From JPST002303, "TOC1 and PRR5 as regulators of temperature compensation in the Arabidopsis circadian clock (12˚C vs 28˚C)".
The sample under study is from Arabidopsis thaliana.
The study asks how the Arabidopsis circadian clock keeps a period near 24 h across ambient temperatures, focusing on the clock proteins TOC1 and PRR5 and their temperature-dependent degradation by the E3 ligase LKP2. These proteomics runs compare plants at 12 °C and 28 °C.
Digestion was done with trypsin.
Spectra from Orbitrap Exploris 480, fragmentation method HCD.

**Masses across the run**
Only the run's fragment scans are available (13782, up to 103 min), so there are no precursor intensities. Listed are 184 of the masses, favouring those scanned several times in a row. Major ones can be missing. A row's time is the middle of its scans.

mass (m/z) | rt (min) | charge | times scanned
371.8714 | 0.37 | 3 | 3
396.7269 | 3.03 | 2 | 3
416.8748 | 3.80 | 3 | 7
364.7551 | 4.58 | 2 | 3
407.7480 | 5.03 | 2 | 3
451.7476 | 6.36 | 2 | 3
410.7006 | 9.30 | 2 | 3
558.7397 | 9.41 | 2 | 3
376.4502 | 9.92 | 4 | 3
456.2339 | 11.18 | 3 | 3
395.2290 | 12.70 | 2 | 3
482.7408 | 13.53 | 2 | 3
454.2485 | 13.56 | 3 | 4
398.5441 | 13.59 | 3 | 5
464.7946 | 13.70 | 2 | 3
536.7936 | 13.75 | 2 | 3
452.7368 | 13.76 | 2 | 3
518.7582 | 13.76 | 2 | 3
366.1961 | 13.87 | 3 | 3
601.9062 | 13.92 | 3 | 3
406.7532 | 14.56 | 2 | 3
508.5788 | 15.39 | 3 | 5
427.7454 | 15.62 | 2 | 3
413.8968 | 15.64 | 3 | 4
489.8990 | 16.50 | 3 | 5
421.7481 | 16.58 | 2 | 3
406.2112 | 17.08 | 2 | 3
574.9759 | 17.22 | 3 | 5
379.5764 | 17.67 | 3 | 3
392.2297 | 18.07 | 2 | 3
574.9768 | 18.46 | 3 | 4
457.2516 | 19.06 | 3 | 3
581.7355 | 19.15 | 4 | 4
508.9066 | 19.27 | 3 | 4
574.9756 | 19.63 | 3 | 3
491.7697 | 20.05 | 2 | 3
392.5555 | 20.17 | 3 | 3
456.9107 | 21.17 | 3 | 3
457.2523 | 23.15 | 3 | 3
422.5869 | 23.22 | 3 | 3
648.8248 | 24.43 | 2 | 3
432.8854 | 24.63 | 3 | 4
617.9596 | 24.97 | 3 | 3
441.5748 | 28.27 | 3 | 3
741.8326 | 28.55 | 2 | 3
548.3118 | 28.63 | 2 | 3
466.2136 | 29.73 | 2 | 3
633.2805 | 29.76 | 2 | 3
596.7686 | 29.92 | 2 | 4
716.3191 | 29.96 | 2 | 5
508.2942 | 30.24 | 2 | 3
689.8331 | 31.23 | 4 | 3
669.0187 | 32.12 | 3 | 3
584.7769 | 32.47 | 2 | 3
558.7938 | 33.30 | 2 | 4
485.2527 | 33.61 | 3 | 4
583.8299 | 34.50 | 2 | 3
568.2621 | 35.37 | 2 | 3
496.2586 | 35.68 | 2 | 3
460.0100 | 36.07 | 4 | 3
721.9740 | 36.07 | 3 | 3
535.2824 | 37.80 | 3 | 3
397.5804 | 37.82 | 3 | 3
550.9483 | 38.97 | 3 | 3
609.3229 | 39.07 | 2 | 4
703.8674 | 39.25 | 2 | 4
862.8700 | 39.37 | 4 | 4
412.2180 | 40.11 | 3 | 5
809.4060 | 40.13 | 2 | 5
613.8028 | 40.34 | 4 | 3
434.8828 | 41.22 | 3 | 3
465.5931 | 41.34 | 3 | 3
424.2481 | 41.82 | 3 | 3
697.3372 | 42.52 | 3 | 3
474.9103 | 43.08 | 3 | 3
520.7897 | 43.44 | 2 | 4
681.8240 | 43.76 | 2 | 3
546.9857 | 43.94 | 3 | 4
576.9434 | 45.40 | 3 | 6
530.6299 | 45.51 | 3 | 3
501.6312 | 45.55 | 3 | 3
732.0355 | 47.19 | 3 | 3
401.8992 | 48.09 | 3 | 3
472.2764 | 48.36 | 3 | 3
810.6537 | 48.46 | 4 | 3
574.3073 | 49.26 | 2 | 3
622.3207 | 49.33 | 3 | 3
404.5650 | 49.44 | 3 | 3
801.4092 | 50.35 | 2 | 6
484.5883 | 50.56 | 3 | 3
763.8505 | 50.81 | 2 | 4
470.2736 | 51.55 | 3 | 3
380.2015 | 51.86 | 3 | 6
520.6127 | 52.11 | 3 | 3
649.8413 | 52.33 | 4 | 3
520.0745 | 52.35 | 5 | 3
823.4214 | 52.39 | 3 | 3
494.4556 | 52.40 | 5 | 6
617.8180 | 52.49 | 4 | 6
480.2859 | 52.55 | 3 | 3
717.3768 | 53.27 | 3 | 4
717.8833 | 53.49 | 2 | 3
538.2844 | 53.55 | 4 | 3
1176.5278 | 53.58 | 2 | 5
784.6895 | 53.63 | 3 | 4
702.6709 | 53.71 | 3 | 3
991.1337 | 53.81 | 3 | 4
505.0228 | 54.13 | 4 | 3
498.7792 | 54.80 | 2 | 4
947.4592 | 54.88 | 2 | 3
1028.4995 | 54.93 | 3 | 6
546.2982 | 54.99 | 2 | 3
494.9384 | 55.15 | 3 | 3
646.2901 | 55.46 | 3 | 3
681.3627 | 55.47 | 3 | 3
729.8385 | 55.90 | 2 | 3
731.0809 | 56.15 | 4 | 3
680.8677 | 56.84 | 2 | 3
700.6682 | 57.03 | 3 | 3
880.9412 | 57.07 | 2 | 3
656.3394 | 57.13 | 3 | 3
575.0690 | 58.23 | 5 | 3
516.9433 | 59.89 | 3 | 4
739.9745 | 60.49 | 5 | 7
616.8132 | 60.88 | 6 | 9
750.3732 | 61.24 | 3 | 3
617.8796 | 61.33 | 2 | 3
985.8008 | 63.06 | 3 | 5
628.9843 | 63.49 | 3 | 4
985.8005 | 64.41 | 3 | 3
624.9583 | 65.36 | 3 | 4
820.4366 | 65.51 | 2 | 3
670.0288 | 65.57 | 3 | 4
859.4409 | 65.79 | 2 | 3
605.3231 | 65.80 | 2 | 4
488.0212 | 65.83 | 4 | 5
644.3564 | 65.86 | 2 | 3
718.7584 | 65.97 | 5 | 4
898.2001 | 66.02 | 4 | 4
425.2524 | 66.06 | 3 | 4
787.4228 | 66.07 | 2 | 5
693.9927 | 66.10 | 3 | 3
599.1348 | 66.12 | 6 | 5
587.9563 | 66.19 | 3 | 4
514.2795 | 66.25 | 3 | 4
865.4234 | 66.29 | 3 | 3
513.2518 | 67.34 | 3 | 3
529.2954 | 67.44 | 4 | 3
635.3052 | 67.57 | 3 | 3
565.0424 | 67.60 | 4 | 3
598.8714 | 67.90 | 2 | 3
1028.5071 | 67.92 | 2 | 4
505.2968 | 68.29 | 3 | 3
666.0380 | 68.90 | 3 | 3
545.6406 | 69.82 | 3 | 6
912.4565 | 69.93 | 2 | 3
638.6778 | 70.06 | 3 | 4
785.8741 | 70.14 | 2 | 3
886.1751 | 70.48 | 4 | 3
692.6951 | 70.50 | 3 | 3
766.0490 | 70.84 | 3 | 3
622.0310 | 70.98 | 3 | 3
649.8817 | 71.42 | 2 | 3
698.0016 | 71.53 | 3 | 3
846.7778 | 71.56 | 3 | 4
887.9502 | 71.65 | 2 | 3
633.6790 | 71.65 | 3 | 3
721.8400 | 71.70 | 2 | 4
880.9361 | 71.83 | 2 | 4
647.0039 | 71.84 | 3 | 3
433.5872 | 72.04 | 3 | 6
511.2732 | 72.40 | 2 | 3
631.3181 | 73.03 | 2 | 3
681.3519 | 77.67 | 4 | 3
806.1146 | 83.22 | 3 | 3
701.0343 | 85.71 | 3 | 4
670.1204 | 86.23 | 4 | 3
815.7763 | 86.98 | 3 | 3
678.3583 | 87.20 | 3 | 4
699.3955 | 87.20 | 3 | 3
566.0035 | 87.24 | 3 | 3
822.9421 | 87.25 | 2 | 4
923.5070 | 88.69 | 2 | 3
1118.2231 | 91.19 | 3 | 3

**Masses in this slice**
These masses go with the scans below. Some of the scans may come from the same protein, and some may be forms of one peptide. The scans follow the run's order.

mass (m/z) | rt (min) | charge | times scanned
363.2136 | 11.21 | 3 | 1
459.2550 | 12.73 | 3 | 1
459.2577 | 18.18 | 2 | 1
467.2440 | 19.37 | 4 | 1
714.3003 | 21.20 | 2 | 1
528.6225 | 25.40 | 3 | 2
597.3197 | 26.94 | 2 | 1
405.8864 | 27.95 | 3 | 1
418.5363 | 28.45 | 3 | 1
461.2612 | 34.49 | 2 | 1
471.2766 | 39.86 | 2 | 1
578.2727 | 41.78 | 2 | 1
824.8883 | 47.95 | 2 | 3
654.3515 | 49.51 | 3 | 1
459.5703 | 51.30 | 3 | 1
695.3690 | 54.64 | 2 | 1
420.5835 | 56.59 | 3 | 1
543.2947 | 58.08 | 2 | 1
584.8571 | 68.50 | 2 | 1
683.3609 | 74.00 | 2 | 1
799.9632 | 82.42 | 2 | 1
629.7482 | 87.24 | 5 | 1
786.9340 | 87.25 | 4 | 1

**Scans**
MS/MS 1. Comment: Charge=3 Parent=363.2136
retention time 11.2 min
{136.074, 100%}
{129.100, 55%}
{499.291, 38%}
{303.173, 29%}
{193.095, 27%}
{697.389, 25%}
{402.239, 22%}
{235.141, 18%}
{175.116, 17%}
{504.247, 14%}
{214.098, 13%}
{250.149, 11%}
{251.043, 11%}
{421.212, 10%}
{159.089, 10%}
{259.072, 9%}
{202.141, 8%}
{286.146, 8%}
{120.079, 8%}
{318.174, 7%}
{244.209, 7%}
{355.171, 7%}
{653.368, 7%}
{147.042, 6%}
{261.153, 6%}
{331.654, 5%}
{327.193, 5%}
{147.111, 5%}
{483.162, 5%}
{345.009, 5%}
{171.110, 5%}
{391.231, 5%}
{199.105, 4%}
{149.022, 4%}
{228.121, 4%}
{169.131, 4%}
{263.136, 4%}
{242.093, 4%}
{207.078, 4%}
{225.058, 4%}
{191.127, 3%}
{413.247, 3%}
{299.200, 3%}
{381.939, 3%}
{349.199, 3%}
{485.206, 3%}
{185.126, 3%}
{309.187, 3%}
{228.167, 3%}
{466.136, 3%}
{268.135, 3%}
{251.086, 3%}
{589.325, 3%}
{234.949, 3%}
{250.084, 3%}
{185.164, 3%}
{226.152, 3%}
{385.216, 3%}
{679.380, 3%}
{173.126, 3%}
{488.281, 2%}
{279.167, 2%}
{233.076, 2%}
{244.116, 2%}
Explained peaks:
  136.074 imm(Y)
  499.291 y4
  303.173 y2
  697.389 y6
  402.239 y3
  235.141 a2
  175.116 y1
  250.149 y4^2
  286.146 y2-NH3
  171.110 internal-PT-CO
  391.231 b3
  199.105 internal-PT
  263.136 b2
  413.247 y7^2
  349.199 y6^2
  228.167 internal-VK
  589.325 b5
  226.152 internal-KP
  385.216 y3-NH3
  679.380 y6-H2O
  488.281 b4
Rank 1: YVKPTPVQR, near certain, 99%

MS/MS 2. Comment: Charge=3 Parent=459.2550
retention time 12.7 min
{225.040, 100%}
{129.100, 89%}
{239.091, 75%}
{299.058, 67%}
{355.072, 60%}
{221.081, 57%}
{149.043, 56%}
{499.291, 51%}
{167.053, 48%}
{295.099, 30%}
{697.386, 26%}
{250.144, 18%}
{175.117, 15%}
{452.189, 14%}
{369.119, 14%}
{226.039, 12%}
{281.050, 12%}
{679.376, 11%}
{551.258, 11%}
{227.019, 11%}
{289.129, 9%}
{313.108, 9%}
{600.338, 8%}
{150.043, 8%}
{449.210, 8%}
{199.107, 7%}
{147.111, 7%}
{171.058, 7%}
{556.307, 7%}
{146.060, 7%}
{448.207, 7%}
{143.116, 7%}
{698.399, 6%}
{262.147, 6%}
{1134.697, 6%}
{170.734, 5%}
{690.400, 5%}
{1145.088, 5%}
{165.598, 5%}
Relative to scan 1, the neutral mass is about 288.12 Da heavier. Recurring here: scan 1's y1, y4 and y6. Shifted by that mass: that scan's b2 to 551.258 (b4 here).
Explained peaks:
  499.291 y4
  697.386 y6
  175.117 y1
  452.189 b3
  679.376 y6-H2O
  551.258 b4
  289.129 b2
  600.338 y5
Rank 1: C[Carbamidomethyl]KYVKPTPVQR, near certain, 99%

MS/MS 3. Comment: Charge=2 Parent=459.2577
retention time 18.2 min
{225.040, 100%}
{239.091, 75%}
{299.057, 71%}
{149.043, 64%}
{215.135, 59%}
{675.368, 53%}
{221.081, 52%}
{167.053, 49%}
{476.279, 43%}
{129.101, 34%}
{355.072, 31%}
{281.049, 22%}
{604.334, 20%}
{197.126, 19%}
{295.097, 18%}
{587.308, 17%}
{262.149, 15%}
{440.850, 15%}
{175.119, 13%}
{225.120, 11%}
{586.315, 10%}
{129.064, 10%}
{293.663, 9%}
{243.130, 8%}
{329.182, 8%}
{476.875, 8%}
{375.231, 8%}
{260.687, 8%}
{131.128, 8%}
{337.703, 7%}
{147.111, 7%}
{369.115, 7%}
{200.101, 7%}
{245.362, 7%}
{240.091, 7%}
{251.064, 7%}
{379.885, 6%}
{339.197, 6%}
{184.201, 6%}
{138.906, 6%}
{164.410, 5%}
Explained peaks:
  215.135 a2
  675.368 y6
  476.279 y4
  604.334 y5
  587.308 y5-NH3
  262.149 y2
  175.119 y1
  225.120 b2-H2O
  586.315 y5-H2O
  293.663 y5-H2O^2
  243.130 b2
  329.182 y6-H2O^2
  375.231 y3
Rank 1: EIAQTISR, near certain, 99%

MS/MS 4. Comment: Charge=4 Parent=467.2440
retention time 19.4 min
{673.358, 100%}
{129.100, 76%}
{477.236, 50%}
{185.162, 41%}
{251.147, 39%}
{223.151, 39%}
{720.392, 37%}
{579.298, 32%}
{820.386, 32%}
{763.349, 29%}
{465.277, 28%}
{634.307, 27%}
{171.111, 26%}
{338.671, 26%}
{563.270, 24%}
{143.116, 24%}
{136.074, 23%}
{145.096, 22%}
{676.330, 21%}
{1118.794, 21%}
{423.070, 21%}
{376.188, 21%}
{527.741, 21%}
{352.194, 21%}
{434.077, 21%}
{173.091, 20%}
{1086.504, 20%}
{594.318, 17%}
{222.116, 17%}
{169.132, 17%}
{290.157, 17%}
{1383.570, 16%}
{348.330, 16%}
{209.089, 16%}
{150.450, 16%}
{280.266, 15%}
Explained peaks:
  673.358 y6
  477.236 y4
  251.147 b2
  223.151 a2
  465.277 b4
  376.188 y3
  352.194 b3
  594.318 b5
Rank 1: HITLENNENKPVTNSR, very likely, 90%

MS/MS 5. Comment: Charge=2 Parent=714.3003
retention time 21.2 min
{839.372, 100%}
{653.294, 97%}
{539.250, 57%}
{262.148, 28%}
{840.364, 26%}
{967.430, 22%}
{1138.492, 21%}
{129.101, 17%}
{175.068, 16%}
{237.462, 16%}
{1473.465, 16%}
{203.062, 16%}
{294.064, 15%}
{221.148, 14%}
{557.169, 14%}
Explained peaks:
  839.372 y7
  653.294 y6
  539.250 y5
  262.148 y2
  967.430 y8
  1138.492 y10
  175.068 a2
  203.062 b2
Rank 1: SDSGNQWNGGYSR, near certain, 99%

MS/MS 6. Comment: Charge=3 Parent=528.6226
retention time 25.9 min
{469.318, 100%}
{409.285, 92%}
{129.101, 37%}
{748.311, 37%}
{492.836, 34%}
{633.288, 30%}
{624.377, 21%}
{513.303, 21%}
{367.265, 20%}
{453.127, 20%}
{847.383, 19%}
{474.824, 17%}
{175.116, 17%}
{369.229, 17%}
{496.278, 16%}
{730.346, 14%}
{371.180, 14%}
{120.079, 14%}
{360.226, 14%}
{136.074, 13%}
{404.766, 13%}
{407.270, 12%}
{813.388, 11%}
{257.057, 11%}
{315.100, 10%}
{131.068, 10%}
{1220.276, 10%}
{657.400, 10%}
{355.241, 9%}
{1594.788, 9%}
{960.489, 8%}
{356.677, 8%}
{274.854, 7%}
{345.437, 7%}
Explained peaks:
  748.311 y7
  633.288 y6
  624.377 b5
  847.383 y8
  175.116 y1
  369.229 b6^2
  496.278 b9-NH3^2
  360.226 b6-H2O^2
Rank 1: REPLKLVDGGESQR, very likely, 90%

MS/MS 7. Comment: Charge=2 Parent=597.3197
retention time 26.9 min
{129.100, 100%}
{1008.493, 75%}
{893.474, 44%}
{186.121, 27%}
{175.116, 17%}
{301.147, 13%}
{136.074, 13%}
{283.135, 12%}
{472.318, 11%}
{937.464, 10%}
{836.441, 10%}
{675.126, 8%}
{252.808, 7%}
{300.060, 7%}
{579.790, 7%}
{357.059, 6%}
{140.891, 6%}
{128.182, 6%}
Explained peaks:
  1008.493 y9
  893.474 y8
  186.121 b2
  175.116 y1
  301.147 b3
  136.074 imm(Y)
  283.135 b3-H2O
  472.318 y4
Rank 1: GKDGSNYIALR, very likely, 90%

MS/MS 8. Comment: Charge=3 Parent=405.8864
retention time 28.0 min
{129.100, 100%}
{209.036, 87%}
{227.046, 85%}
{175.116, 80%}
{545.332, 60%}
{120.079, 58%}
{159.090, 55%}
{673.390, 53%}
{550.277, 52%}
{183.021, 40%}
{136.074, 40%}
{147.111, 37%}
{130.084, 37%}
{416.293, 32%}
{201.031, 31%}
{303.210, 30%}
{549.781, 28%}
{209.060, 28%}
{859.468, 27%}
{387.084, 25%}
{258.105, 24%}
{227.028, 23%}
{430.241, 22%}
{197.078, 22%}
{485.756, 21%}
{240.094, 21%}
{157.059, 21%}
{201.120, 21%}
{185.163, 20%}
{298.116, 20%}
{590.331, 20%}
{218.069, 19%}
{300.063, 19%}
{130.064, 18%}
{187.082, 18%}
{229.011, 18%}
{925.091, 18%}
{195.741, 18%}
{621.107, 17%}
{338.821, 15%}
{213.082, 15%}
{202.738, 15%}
Explained peaks:
  175.116 y1
  545.332 y4
  159.090 imm(W)
  673.390 y5
  550.277 y8-NH3^2
  416.293 y3
  303.210 y2
  549.781 y8-H2O^2
  859.468 y6
  430.241 y6^2
  485.756 y7-H2O^2
Rank 1: VQEWQELKR, near certain, 99%

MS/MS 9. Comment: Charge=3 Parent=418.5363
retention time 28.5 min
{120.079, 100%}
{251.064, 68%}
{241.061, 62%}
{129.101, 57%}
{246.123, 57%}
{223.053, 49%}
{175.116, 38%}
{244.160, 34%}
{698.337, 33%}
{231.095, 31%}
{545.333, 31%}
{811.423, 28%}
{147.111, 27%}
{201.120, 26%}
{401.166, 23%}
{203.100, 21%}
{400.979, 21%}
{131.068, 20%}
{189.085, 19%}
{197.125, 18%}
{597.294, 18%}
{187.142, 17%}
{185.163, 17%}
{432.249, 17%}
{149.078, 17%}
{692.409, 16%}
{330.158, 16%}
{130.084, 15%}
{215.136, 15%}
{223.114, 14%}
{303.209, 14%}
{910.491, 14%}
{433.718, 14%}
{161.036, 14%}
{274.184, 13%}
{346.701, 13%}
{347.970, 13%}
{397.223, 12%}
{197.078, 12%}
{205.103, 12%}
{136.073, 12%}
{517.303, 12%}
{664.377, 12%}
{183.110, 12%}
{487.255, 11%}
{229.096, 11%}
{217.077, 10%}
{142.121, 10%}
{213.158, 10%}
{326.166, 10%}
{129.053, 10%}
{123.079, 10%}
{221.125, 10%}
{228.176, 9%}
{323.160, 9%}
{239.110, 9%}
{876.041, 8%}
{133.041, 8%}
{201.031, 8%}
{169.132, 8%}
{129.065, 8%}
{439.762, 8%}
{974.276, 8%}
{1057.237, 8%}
Explained peaks:
  120.079 imm(F)
  246.123 a2
  175.116 y1
  433.718 y7^2
  274.184 y2
  517.303 y4
  664.377 y5
  133.041 a1
Rank 1: C[Carbamidomethyl]INSDFDKVR, near certain, 99%
Probably mixed in: LTEVLTDTHPK, 3+, precursor 418.56. Ions: y1 147.111, b2 215.136, y2 244.160, y5 597.294, y6 698.337, y7 811.423, y8 910.491

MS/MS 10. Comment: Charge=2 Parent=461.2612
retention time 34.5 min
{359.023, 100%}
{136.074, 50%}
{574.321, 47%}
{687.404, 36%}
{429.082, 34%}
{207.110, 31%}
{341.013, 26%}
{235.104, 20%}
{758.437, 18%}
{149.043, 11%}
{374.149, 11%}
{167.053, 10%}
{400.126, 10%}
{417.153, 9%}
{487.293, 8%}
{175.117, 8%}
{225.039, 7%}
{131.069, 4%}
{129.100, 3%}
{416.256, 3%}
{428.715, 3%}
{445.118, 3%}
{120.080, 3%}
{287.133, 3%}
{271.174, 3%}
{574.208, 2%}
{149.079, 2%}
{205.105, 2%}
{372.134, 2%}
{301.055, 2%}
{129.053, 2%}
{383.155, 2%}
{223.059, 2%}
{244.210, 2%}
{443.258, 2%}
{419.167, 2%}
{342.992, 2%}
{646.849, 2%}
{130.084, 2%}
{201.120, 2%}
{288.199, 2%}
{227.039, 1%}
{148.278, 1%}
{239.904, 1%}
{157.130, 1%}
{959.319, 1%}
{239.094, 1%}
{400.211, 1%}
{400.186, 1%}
Explained peaks:
  136.074 imm(Y)
  574.321 y5
  687.404 y6
  207.110 a2
  235.104 b2
  758.437 y7
  487.293 y4
  175.117 y1
  416.256 y3
  287.133 internal-SAQ
  271.174 y2-NH3
  201.120 internal-IS
  288.199 y2
  400.211 internal-ISAQ
Rank 1: YAISAQIR, near certain, 99%

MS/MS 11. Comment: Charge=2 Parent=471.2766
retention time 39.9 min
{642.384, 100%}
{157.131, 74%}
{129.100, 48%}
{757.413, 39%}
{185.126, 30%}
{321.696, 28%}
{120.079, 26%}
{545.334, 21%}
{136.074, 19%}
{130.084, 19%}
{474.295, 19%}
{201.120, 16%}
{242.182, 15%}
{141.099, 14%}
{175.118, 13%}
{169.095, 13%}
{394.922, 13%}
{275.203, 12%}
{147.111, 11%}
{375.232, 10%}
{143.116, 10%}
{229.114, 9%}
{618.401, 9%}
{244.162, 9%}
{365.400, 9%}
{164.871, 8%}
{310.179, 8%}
Explained peaks:
  642.384 y6
  157.131 a2
  757.413 y7
  185.126 b2
  321.696 y6^2
  545.334 y5
  474.295 y4
  201.120 internal-LS
  141.099 internal-PA-CO
  175.118 y1
  169.095 internal-PA
  375.232 y3
  229.114 internal-LD
Rank 1: ALDPAVLSR, near certain, 99%

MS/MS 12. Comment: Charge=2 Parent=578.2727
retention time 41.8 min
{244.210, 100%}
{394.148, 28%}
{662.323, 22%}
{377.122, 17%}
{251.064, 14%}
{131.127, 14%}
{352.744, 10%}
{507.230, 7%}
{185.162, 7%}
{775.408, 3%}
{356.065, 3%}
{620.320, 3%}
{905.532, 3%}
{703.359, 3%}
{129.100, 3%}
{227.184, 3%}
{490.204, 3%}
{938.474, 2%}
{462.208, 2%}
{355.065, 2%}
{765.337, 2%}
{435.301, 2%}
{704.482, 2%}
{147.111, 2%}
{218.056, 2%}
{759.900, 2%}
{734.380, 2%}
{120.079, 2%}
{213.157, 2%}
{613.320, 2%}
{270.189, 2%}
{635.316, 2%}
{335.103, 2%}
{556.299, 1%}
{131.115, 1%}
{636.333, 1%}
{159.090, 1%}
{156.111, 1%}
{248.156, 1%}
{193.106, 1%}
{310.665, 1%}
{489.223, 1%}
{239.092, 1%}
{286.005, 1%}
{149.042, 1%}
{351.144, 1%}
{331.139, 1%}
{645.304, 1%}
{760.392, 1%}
Explained peaks:
  938.474 y8
  218.056 b2
  734.380 y6
  120.079 imm(F)
  635.316 y5
Rank 1: GC[Carbamidomethyl]GFVQFANR, very likely, 90%

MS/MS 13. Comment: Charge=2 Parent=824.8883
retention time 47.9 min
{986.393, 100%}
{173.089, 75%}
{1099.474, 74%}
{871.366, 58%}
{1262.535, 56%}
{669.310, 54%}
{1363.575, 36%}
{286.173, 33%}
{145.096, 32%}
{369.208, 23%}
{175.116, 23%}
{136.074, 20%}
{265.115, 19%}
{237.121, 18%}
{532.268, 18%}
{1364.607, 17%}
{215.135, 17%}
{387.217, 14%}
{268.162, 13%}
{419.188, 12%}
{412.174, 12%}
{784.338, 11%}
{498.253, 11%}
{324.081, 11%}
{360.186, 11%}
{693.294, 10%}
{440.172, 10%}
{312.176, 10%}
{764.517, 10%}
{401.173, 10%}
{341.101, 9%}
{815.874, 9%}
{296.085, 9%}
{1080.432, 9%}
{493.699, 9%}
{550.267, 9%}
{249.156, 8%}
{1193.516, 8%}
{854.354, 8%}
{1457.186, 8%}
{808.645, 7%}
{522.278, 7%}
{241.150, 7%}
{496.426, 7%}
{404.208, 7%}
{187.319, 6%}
Explained peaks:
  986.393 y8
  173.089 b2
  1099.474 y9
  871.366 y7
  1262.535 y10
  669.310 y5
  1363.575 y11
  286.173 b3
  145.096 a2
  369.208 b4-H2O
  175.116 y1
  136.074 imm(Y)
  265.115 internal-TY
  237.121 internal-TY-CO
  532.268 b5-H2O
  215.135 internal-LT
  387.217 b4
  268.162 b3-H2O
  784.338 y6
  498.253 y3
  312.176 y2
  815.874 precursor-H2O^2
  493.699 y8^2
Rank 1: TALTYIDSDGNWHR, near certain, 99%

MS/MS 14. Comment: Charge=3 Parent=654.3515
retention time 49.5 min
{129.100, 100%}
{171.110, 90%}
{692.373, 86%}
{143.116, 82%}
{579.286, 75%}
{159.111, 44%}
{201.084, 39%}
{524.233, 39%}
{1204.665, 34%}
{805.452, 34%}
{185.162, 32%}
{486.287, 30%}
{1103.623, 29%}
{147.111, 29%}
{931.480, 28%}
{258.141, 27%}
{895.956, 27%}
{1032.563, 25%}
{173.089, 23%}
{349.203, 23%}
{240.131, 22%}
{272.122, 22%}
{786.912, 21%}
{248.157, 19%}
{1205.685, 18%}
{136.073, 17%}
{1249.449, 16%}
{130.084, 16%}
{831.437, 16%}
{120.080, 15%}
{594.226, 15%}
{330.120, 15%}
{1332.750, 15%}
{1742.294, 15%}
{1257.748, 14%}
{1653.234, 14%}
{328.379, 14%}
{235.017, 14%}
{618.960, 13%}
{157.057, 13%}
Explained peaks:
  129.100 y1-H2O
  171.110 b2
  692.373 y6
  143.116 a2
  579.286 y5
  201.084 internal-AE
  1204.665 y12
  805.452 y7
  1103.623 y11
  147.111 y1
  931.480 y18^2
  258.141 internal-EK
  895.956 y17^2
  1032.563 y10
  173.089 internal-TA
  349.203 y3
  240.131 internal-EK-H2O
  272.122 internal-AEA
  786.912 y15-H2O^2
  248.157 y2
  130.084 y1-NH3
  831.437 y16^2
  1332.750 y13
Rank 1: VAEAEEKTAGGLLLTETTK, near certain, 99%

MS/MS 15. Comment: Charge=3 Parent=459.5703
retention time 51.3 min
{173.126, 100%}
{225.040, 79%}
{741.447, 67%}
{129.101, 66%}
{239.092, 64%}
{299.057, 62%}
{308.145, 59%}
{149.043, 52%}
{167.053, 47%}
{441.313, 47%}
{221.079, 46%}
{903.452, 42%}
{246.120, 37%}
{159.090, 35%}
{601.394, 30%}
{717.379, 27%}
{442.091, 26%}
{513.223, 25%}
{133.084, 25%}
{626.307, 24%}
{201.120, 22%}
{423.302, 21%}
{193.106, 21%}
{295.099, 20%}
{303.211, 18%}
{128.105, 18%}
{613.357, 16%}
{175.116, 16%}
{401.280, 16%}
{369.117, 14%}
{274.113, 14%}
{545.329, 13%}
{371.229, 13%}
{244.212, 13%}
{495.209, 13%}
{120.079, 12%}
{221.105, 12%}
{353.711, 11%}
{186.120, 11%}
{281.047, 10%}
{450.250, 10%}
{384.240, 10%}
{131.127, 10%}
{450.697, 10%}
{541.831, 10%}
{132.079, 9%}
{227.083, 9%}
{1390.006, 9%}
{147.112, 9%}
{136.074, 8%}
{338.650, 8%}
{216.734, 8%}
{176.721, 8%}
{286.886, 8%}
Explained peaks:
  173.126 a2
  903.452 y7
  159.090 imm(W)
  717.379 y6
  201.120 b2
  303.211 y2
  175.116 y1
  545.329 y4
Rank 1: TVSWWGDEIKR, very likely, 90%

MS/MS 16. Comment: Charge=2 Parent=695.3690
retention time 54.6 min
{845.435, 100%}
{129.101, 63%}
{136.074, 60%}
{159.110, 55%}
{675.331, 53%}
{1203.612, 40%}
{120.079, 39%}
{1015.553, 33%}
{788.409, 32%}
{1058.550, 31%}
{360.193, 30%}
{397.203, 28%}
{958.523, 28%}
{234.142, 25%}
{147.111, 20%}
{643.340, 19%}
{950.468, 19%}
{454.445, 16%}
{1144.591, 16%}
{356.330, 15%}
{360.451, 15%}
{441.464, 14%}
Explained peaks:
  845.435 y8
  159.110 a2
  675.331 y6
  1203.612 y12
  1015.553 y10
  788.409 y7
  360.193 y3
  958.523 y9
  643.340 y13-NH3^2
Rank 1: SVSTGLGLSLDNAR, near certain, 99%

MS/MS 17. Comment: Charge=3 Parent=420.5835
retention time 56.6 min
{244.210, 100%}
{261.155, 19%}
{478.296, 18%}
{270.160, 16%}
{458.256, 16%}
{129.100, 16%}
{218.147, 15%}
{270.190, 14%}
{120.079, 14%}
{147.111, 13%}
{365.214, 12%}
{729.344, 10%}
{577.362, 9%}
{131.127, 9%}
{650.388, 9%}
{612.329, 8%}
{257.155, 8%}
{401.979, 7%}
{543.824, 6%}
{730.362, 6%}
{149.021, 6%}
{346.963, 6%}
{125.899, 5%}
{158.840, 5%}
Explained peaks:
  478.296 y4
  458.256 b4
  129.100 y1-H2O
  218.147 y2
  120.079 imm(F)
  147.111 y1
  365.214 y3
  577.362 y5
  612.329 b6
Rank 1: TKLDPGAVLFAK, near certain, 99%

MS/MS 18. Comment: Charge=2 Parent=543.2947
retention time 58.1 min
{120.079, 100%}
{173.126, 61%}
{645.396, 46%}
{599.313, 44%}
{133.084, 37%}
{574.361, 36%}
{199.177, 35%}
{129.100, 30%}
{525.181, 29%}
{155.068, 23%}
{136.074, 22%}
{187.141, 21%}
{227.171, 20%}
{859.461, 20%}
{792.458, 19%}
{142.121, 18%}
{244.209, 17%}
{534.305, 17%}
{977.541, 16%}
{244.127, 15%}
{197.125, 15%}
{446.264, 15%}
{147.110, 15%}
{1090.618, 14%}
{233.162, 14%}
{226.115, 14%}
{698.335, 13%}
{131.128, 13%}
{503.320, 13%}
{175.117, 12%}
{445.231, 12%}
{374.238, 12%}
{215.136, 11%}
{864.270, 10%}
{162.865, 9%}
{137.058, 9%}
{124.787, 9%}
Explained peaks: no ion series assigned
Rank 1: unidentified

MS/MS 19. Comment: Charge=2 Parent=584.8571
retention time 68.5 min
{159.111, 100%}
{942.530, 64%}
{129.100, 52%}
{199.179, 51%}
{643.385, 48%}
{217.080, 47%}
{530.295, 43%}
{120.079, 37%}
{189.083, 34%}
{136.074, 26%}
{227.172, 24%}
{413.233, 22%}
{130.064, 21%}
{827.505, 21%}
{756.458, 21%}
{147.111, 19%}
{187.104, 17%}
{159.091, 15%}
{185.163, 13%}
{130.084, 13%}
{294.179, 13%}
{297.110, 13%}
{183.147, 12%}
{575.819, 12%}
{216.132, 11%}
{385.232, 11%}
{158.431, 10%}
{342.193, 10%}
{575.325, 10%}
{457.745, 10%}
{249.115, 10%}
Explained peaks:
  942.530 y9
  199.179 a2
  643.385 y6
  530.295 y5
  227.172 b2
  413.233 b4
  827.505 y8
  756.458 y7
  342.193 b3
Rank 1: LIDALIGIQGR, near certain, 99%

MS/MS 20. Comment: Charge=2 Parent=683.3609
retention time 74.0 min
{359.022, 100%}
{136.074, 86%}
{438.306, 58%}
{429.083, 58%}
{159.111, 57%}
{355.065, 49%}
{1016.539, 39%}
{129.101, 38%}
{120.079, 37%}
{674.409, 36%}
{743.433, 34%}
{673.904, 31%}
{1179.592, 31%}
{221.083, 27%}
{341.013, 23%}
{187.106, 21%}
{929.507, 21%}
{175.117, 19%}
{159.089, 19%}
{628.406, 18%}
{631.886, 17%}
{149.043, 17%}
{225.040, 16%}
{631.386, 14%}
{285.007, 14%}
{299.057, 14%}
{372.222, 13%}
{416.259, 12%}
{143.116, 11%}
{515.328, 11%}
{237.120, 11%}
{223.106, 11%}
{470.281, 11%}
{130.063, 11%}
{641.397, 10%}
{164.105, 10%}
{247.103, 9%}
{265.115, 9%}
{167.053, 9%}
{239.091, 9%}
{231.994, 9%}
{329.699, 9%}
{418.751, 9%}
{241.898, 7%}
Explained peaks:
  136.074 imm(Y)
  159.111 a2
  1016.539 y8
  743.433 y6
  1179.592 y9
  187.106 b2
  929.507 y7
  175.117 y1
  159.089 imm(W)
  628.406 y5
  372.222 y6^2
  416.259 y3
  515.328 y4
Rank 1: SVYSWDIVIQR, likely, 70%; or SVYSWDLVIQR, long shot, 30%

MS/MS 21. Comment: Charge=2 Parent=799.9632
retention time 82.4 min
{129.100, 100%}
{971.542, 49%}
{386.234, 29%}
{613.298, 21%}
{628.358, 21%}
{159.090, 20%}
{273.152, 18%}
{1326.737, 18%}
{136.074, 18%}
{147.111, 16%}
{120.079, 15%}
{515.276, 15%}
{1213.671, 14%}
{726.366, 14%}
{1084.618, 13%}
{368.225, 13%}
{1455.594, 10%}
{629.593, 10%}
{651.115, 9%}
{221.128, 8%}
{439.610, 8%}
Explained peaks:
  129.100 y1-H2O
  971.542 y8
  386.234 b4
  628.358 b6
  159.090 imm(W)
  273.152 b3
  1326.737 y11
  147.111 y1
  515.276 b5
  1213.671 y10
  1084.618 y9
  368.225 b4-H2O
Rank 1: SGKIELPLWTDIVK, very likely, 90%

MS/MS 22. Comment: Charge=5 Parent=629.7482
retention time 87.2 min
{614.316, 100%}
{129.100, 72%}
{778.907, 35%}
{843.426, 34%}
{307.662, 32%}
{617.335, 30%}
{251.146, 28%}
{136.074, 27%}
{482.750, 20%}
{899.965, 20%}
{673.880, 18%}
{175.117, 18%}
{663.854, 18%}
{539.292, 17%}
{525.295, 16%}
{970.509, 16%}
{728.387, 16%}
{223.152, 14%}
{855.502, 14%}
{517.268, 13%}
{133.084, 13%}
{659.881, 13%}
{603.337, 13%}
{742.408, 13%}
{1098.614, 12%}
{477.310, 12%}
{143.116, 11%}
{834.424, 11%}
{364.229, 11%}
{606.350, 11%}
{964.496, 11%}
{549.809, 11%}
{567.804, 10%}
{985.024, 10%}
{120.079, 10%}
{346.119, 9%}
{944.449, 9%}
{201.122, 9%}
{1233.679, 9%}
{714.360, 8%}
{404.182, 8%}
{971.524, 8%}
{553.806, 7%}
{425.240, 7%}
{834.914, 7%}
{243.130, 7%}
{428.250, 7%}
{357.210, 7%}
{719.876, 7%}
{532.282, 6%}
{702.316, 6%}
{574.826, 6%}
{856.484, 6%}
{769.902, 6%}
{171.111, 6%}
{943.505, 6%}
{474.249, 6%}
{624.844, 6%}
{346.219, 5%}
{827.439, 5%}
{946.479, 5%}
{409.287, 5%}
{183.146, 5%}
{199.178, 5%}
Explained peaks:
  614.316 y5
  778.907 y13^2
  843.426 y14^2
  307.662 y5^2
  617.335 b11^2
  251.146 b2
  482.750 b8^2
  899.965 y15^2
  673.880 b12^2
  175.117 y1
  663.854 y11^2
  539.292 b9^2
  970.509 y8
  728.387 y12^2
  223.152 a2
  855.502 y7
  517.268 y4
  742.408 y6
  1098.614 y9
  477.310 b4
  143.116 internal-GI-CO
  834.424 y14-H2O^2
  364.229 b3
  606.350 y10^2
  964.496 b8
  549.809 y9^2
  985.024 y17^2
  346.119 internal-TED
  1233.679 b11
  404.182 y3
  425.240 b7^2
  834.914 y14-NH3^2
  243.130 internal-LE
  428.250 y7^2
  357.210 internal-DIK
  719.876 y12-NH3^2
  769.902 y13-H2O^2
  171.111 internal-GI
  346.219 b3-H2O
  946.479 b8-H2O
Rank 1: HLILKEDDIVGILETEDIKDLKPLNDR, near certain, 99%

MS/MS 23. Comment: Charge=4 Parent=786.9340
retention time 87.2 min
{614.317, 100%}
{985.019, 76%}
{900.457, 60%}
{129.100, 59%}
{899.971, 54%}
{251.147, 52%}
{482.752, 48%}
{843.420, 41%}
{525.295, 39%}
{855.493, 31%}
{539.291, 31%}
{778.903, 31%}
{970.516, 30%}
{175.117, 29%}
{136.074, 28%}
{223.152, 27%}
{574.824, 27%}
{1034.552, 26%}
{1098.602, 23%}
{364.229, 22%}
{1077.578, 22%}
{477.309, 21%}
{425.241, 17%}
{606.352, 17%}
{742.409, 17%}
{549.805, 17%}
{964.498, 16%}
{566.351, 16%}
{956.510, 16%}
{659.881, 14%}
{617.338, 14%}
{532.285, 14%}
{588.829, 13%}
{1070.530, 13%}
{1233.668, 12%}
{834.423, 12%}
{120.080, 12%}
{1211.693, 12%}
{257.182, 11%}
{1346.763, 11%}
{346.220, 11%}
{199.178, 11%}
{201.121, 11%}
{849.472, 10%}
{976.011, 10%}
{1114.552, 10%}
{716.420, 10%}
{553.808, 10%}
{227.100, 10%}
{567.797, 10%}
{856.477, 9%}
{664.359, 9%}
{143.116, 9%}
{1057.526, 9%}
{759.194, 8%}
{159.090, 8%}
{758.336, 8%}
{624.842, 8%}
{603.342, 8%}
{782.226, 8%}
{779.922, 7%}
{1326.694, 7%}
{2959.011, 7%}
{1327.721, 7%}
Same neutral mass as scan 22, at another charge and at about the same time. The peaks in common include that scan's y8, y9, y9^2, y10^2, y13^2, y14^2, y15^2 and y17^2.
Explained peaks:
  614.317 y5
  985.019 y17^2
  899.971 y15^2
  251.147 b2
  482.752 b8^2
  843.420 y14^2
  855.493 y7
  539.291 b9^2
  778.903 y13^2
  970.516 y8
  175.117 y1
  223.152 a2
  1034.552 y18^2
  1098.602 y9
  364.229 b3
  1077.578 b9
  477.309 b4
  425.241 b7^2
  606.352 y10^2
  742.409 y6
  549.805 y9^2
  964.498 b8
  956.510 y16^2
  617.338 b11^2
  588.829 b10^2
  1233.668 b11
  834.423 y14-H2O^2
  1211.693 y10
  1346.763 b12
  346.220 b3-H2O
  849.472 b7
  976.011 y17-H2O^2
Rank 1: HLILKEDDIVGILETEDIKDLKPLNDR, near certain, 99%

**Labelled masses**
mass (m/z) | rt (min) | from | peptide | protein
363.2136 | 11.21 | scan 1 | YVKPTPVQR | RH37 (or a close relative)
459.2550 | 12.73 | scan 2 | C[Carbamidomethyl]KYVKPTPVQR | RH37 (or a close relative)
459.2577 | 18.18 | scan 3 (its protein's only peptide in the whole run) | EIAQTISR | PHB6 (rests on one peptide)
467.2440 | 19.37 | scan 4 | HITLENNENKPVTNSR | ECT2 (or a close relative)
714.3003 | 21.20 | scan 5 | SDSGNQWNGGYSR | RBP47A
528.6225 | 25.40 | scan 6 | REPLKLVDGGESQR | AXS1 (or a close relative)
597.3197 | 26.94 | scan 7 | GKDGSNYIALR | CPN20
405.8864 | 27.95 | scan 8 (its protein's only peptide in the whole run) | VQEWQELKR | RH42 (or a close relative) (rests on one peptide)
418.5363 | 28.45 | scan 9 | C[Carbamidomethyl]INSDFDKVR | ABCG11
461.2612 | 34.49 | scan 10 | YAISAQIR | At3g12260
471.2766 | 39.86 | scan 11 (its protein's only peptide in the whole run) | ALDPAVLSR | CPK5 (or a close relative) (rests on one peptide)
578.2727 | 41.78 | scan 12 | GC[Carbamidomethyl]GFVQFANR | RBP47A
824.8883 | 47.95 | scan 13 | TALTYIDSDGNWHR | AHA1
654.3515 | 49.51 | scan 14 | VAEAEEKTAGGLLLTETTK | CPN20
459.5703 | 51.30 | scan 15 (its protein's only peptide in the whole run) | TVSWWGDEIKR | XYL1 (rests on one peptide)
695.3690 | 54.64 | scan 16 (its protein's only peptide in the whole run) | SVSTGLGLSLDNAR | SBP1 (A0A178WK23) (rests on one peptide)
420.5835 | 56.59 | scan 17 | TKLDPGAVLFAK | NAD-ME2
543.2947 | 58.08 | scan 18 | unassigned | -
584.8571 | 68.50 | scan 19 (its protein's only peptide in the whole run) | LIDALIGIQGR | PAP12 (rests on one peptide)
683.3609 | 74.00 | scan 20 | SVYSWDIVIQR (I or L uncertain) | TIF3D1
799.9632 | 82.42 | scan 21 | SGKIELPLWTDIVK | RPS19C (or a close relative)
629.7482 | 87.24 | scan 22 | HLILKEDDIVGILETEDIKDLKPLNDR | CPN20
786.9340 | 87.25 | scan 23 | HLILKEDDIVGILETEDIKDLKPLNDR | CPN20

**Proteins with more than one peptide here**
- Scans 1 and 2: 2 peptides of DEAD-box ATP-dependent RNA helicase 37 (RH37, Q84W89). These scans cover residues 177-187 of its 633 residues. Each could also come from a close relative.
- Scans 5 and 12: 2 peptides of Polyadenylate-binding protein RBP47A (RBP47A, F4I3B3). These scans cover residues 363-372 and 406-418 of its 445 residues.
- Scans 7, 14, 22 and 23: 3 peptides of 20 kDa chaperonin, chloroplastic (CPN20, O65282). These scans cover residues 140-166, 171-189 and 234-244 of its 253 residues.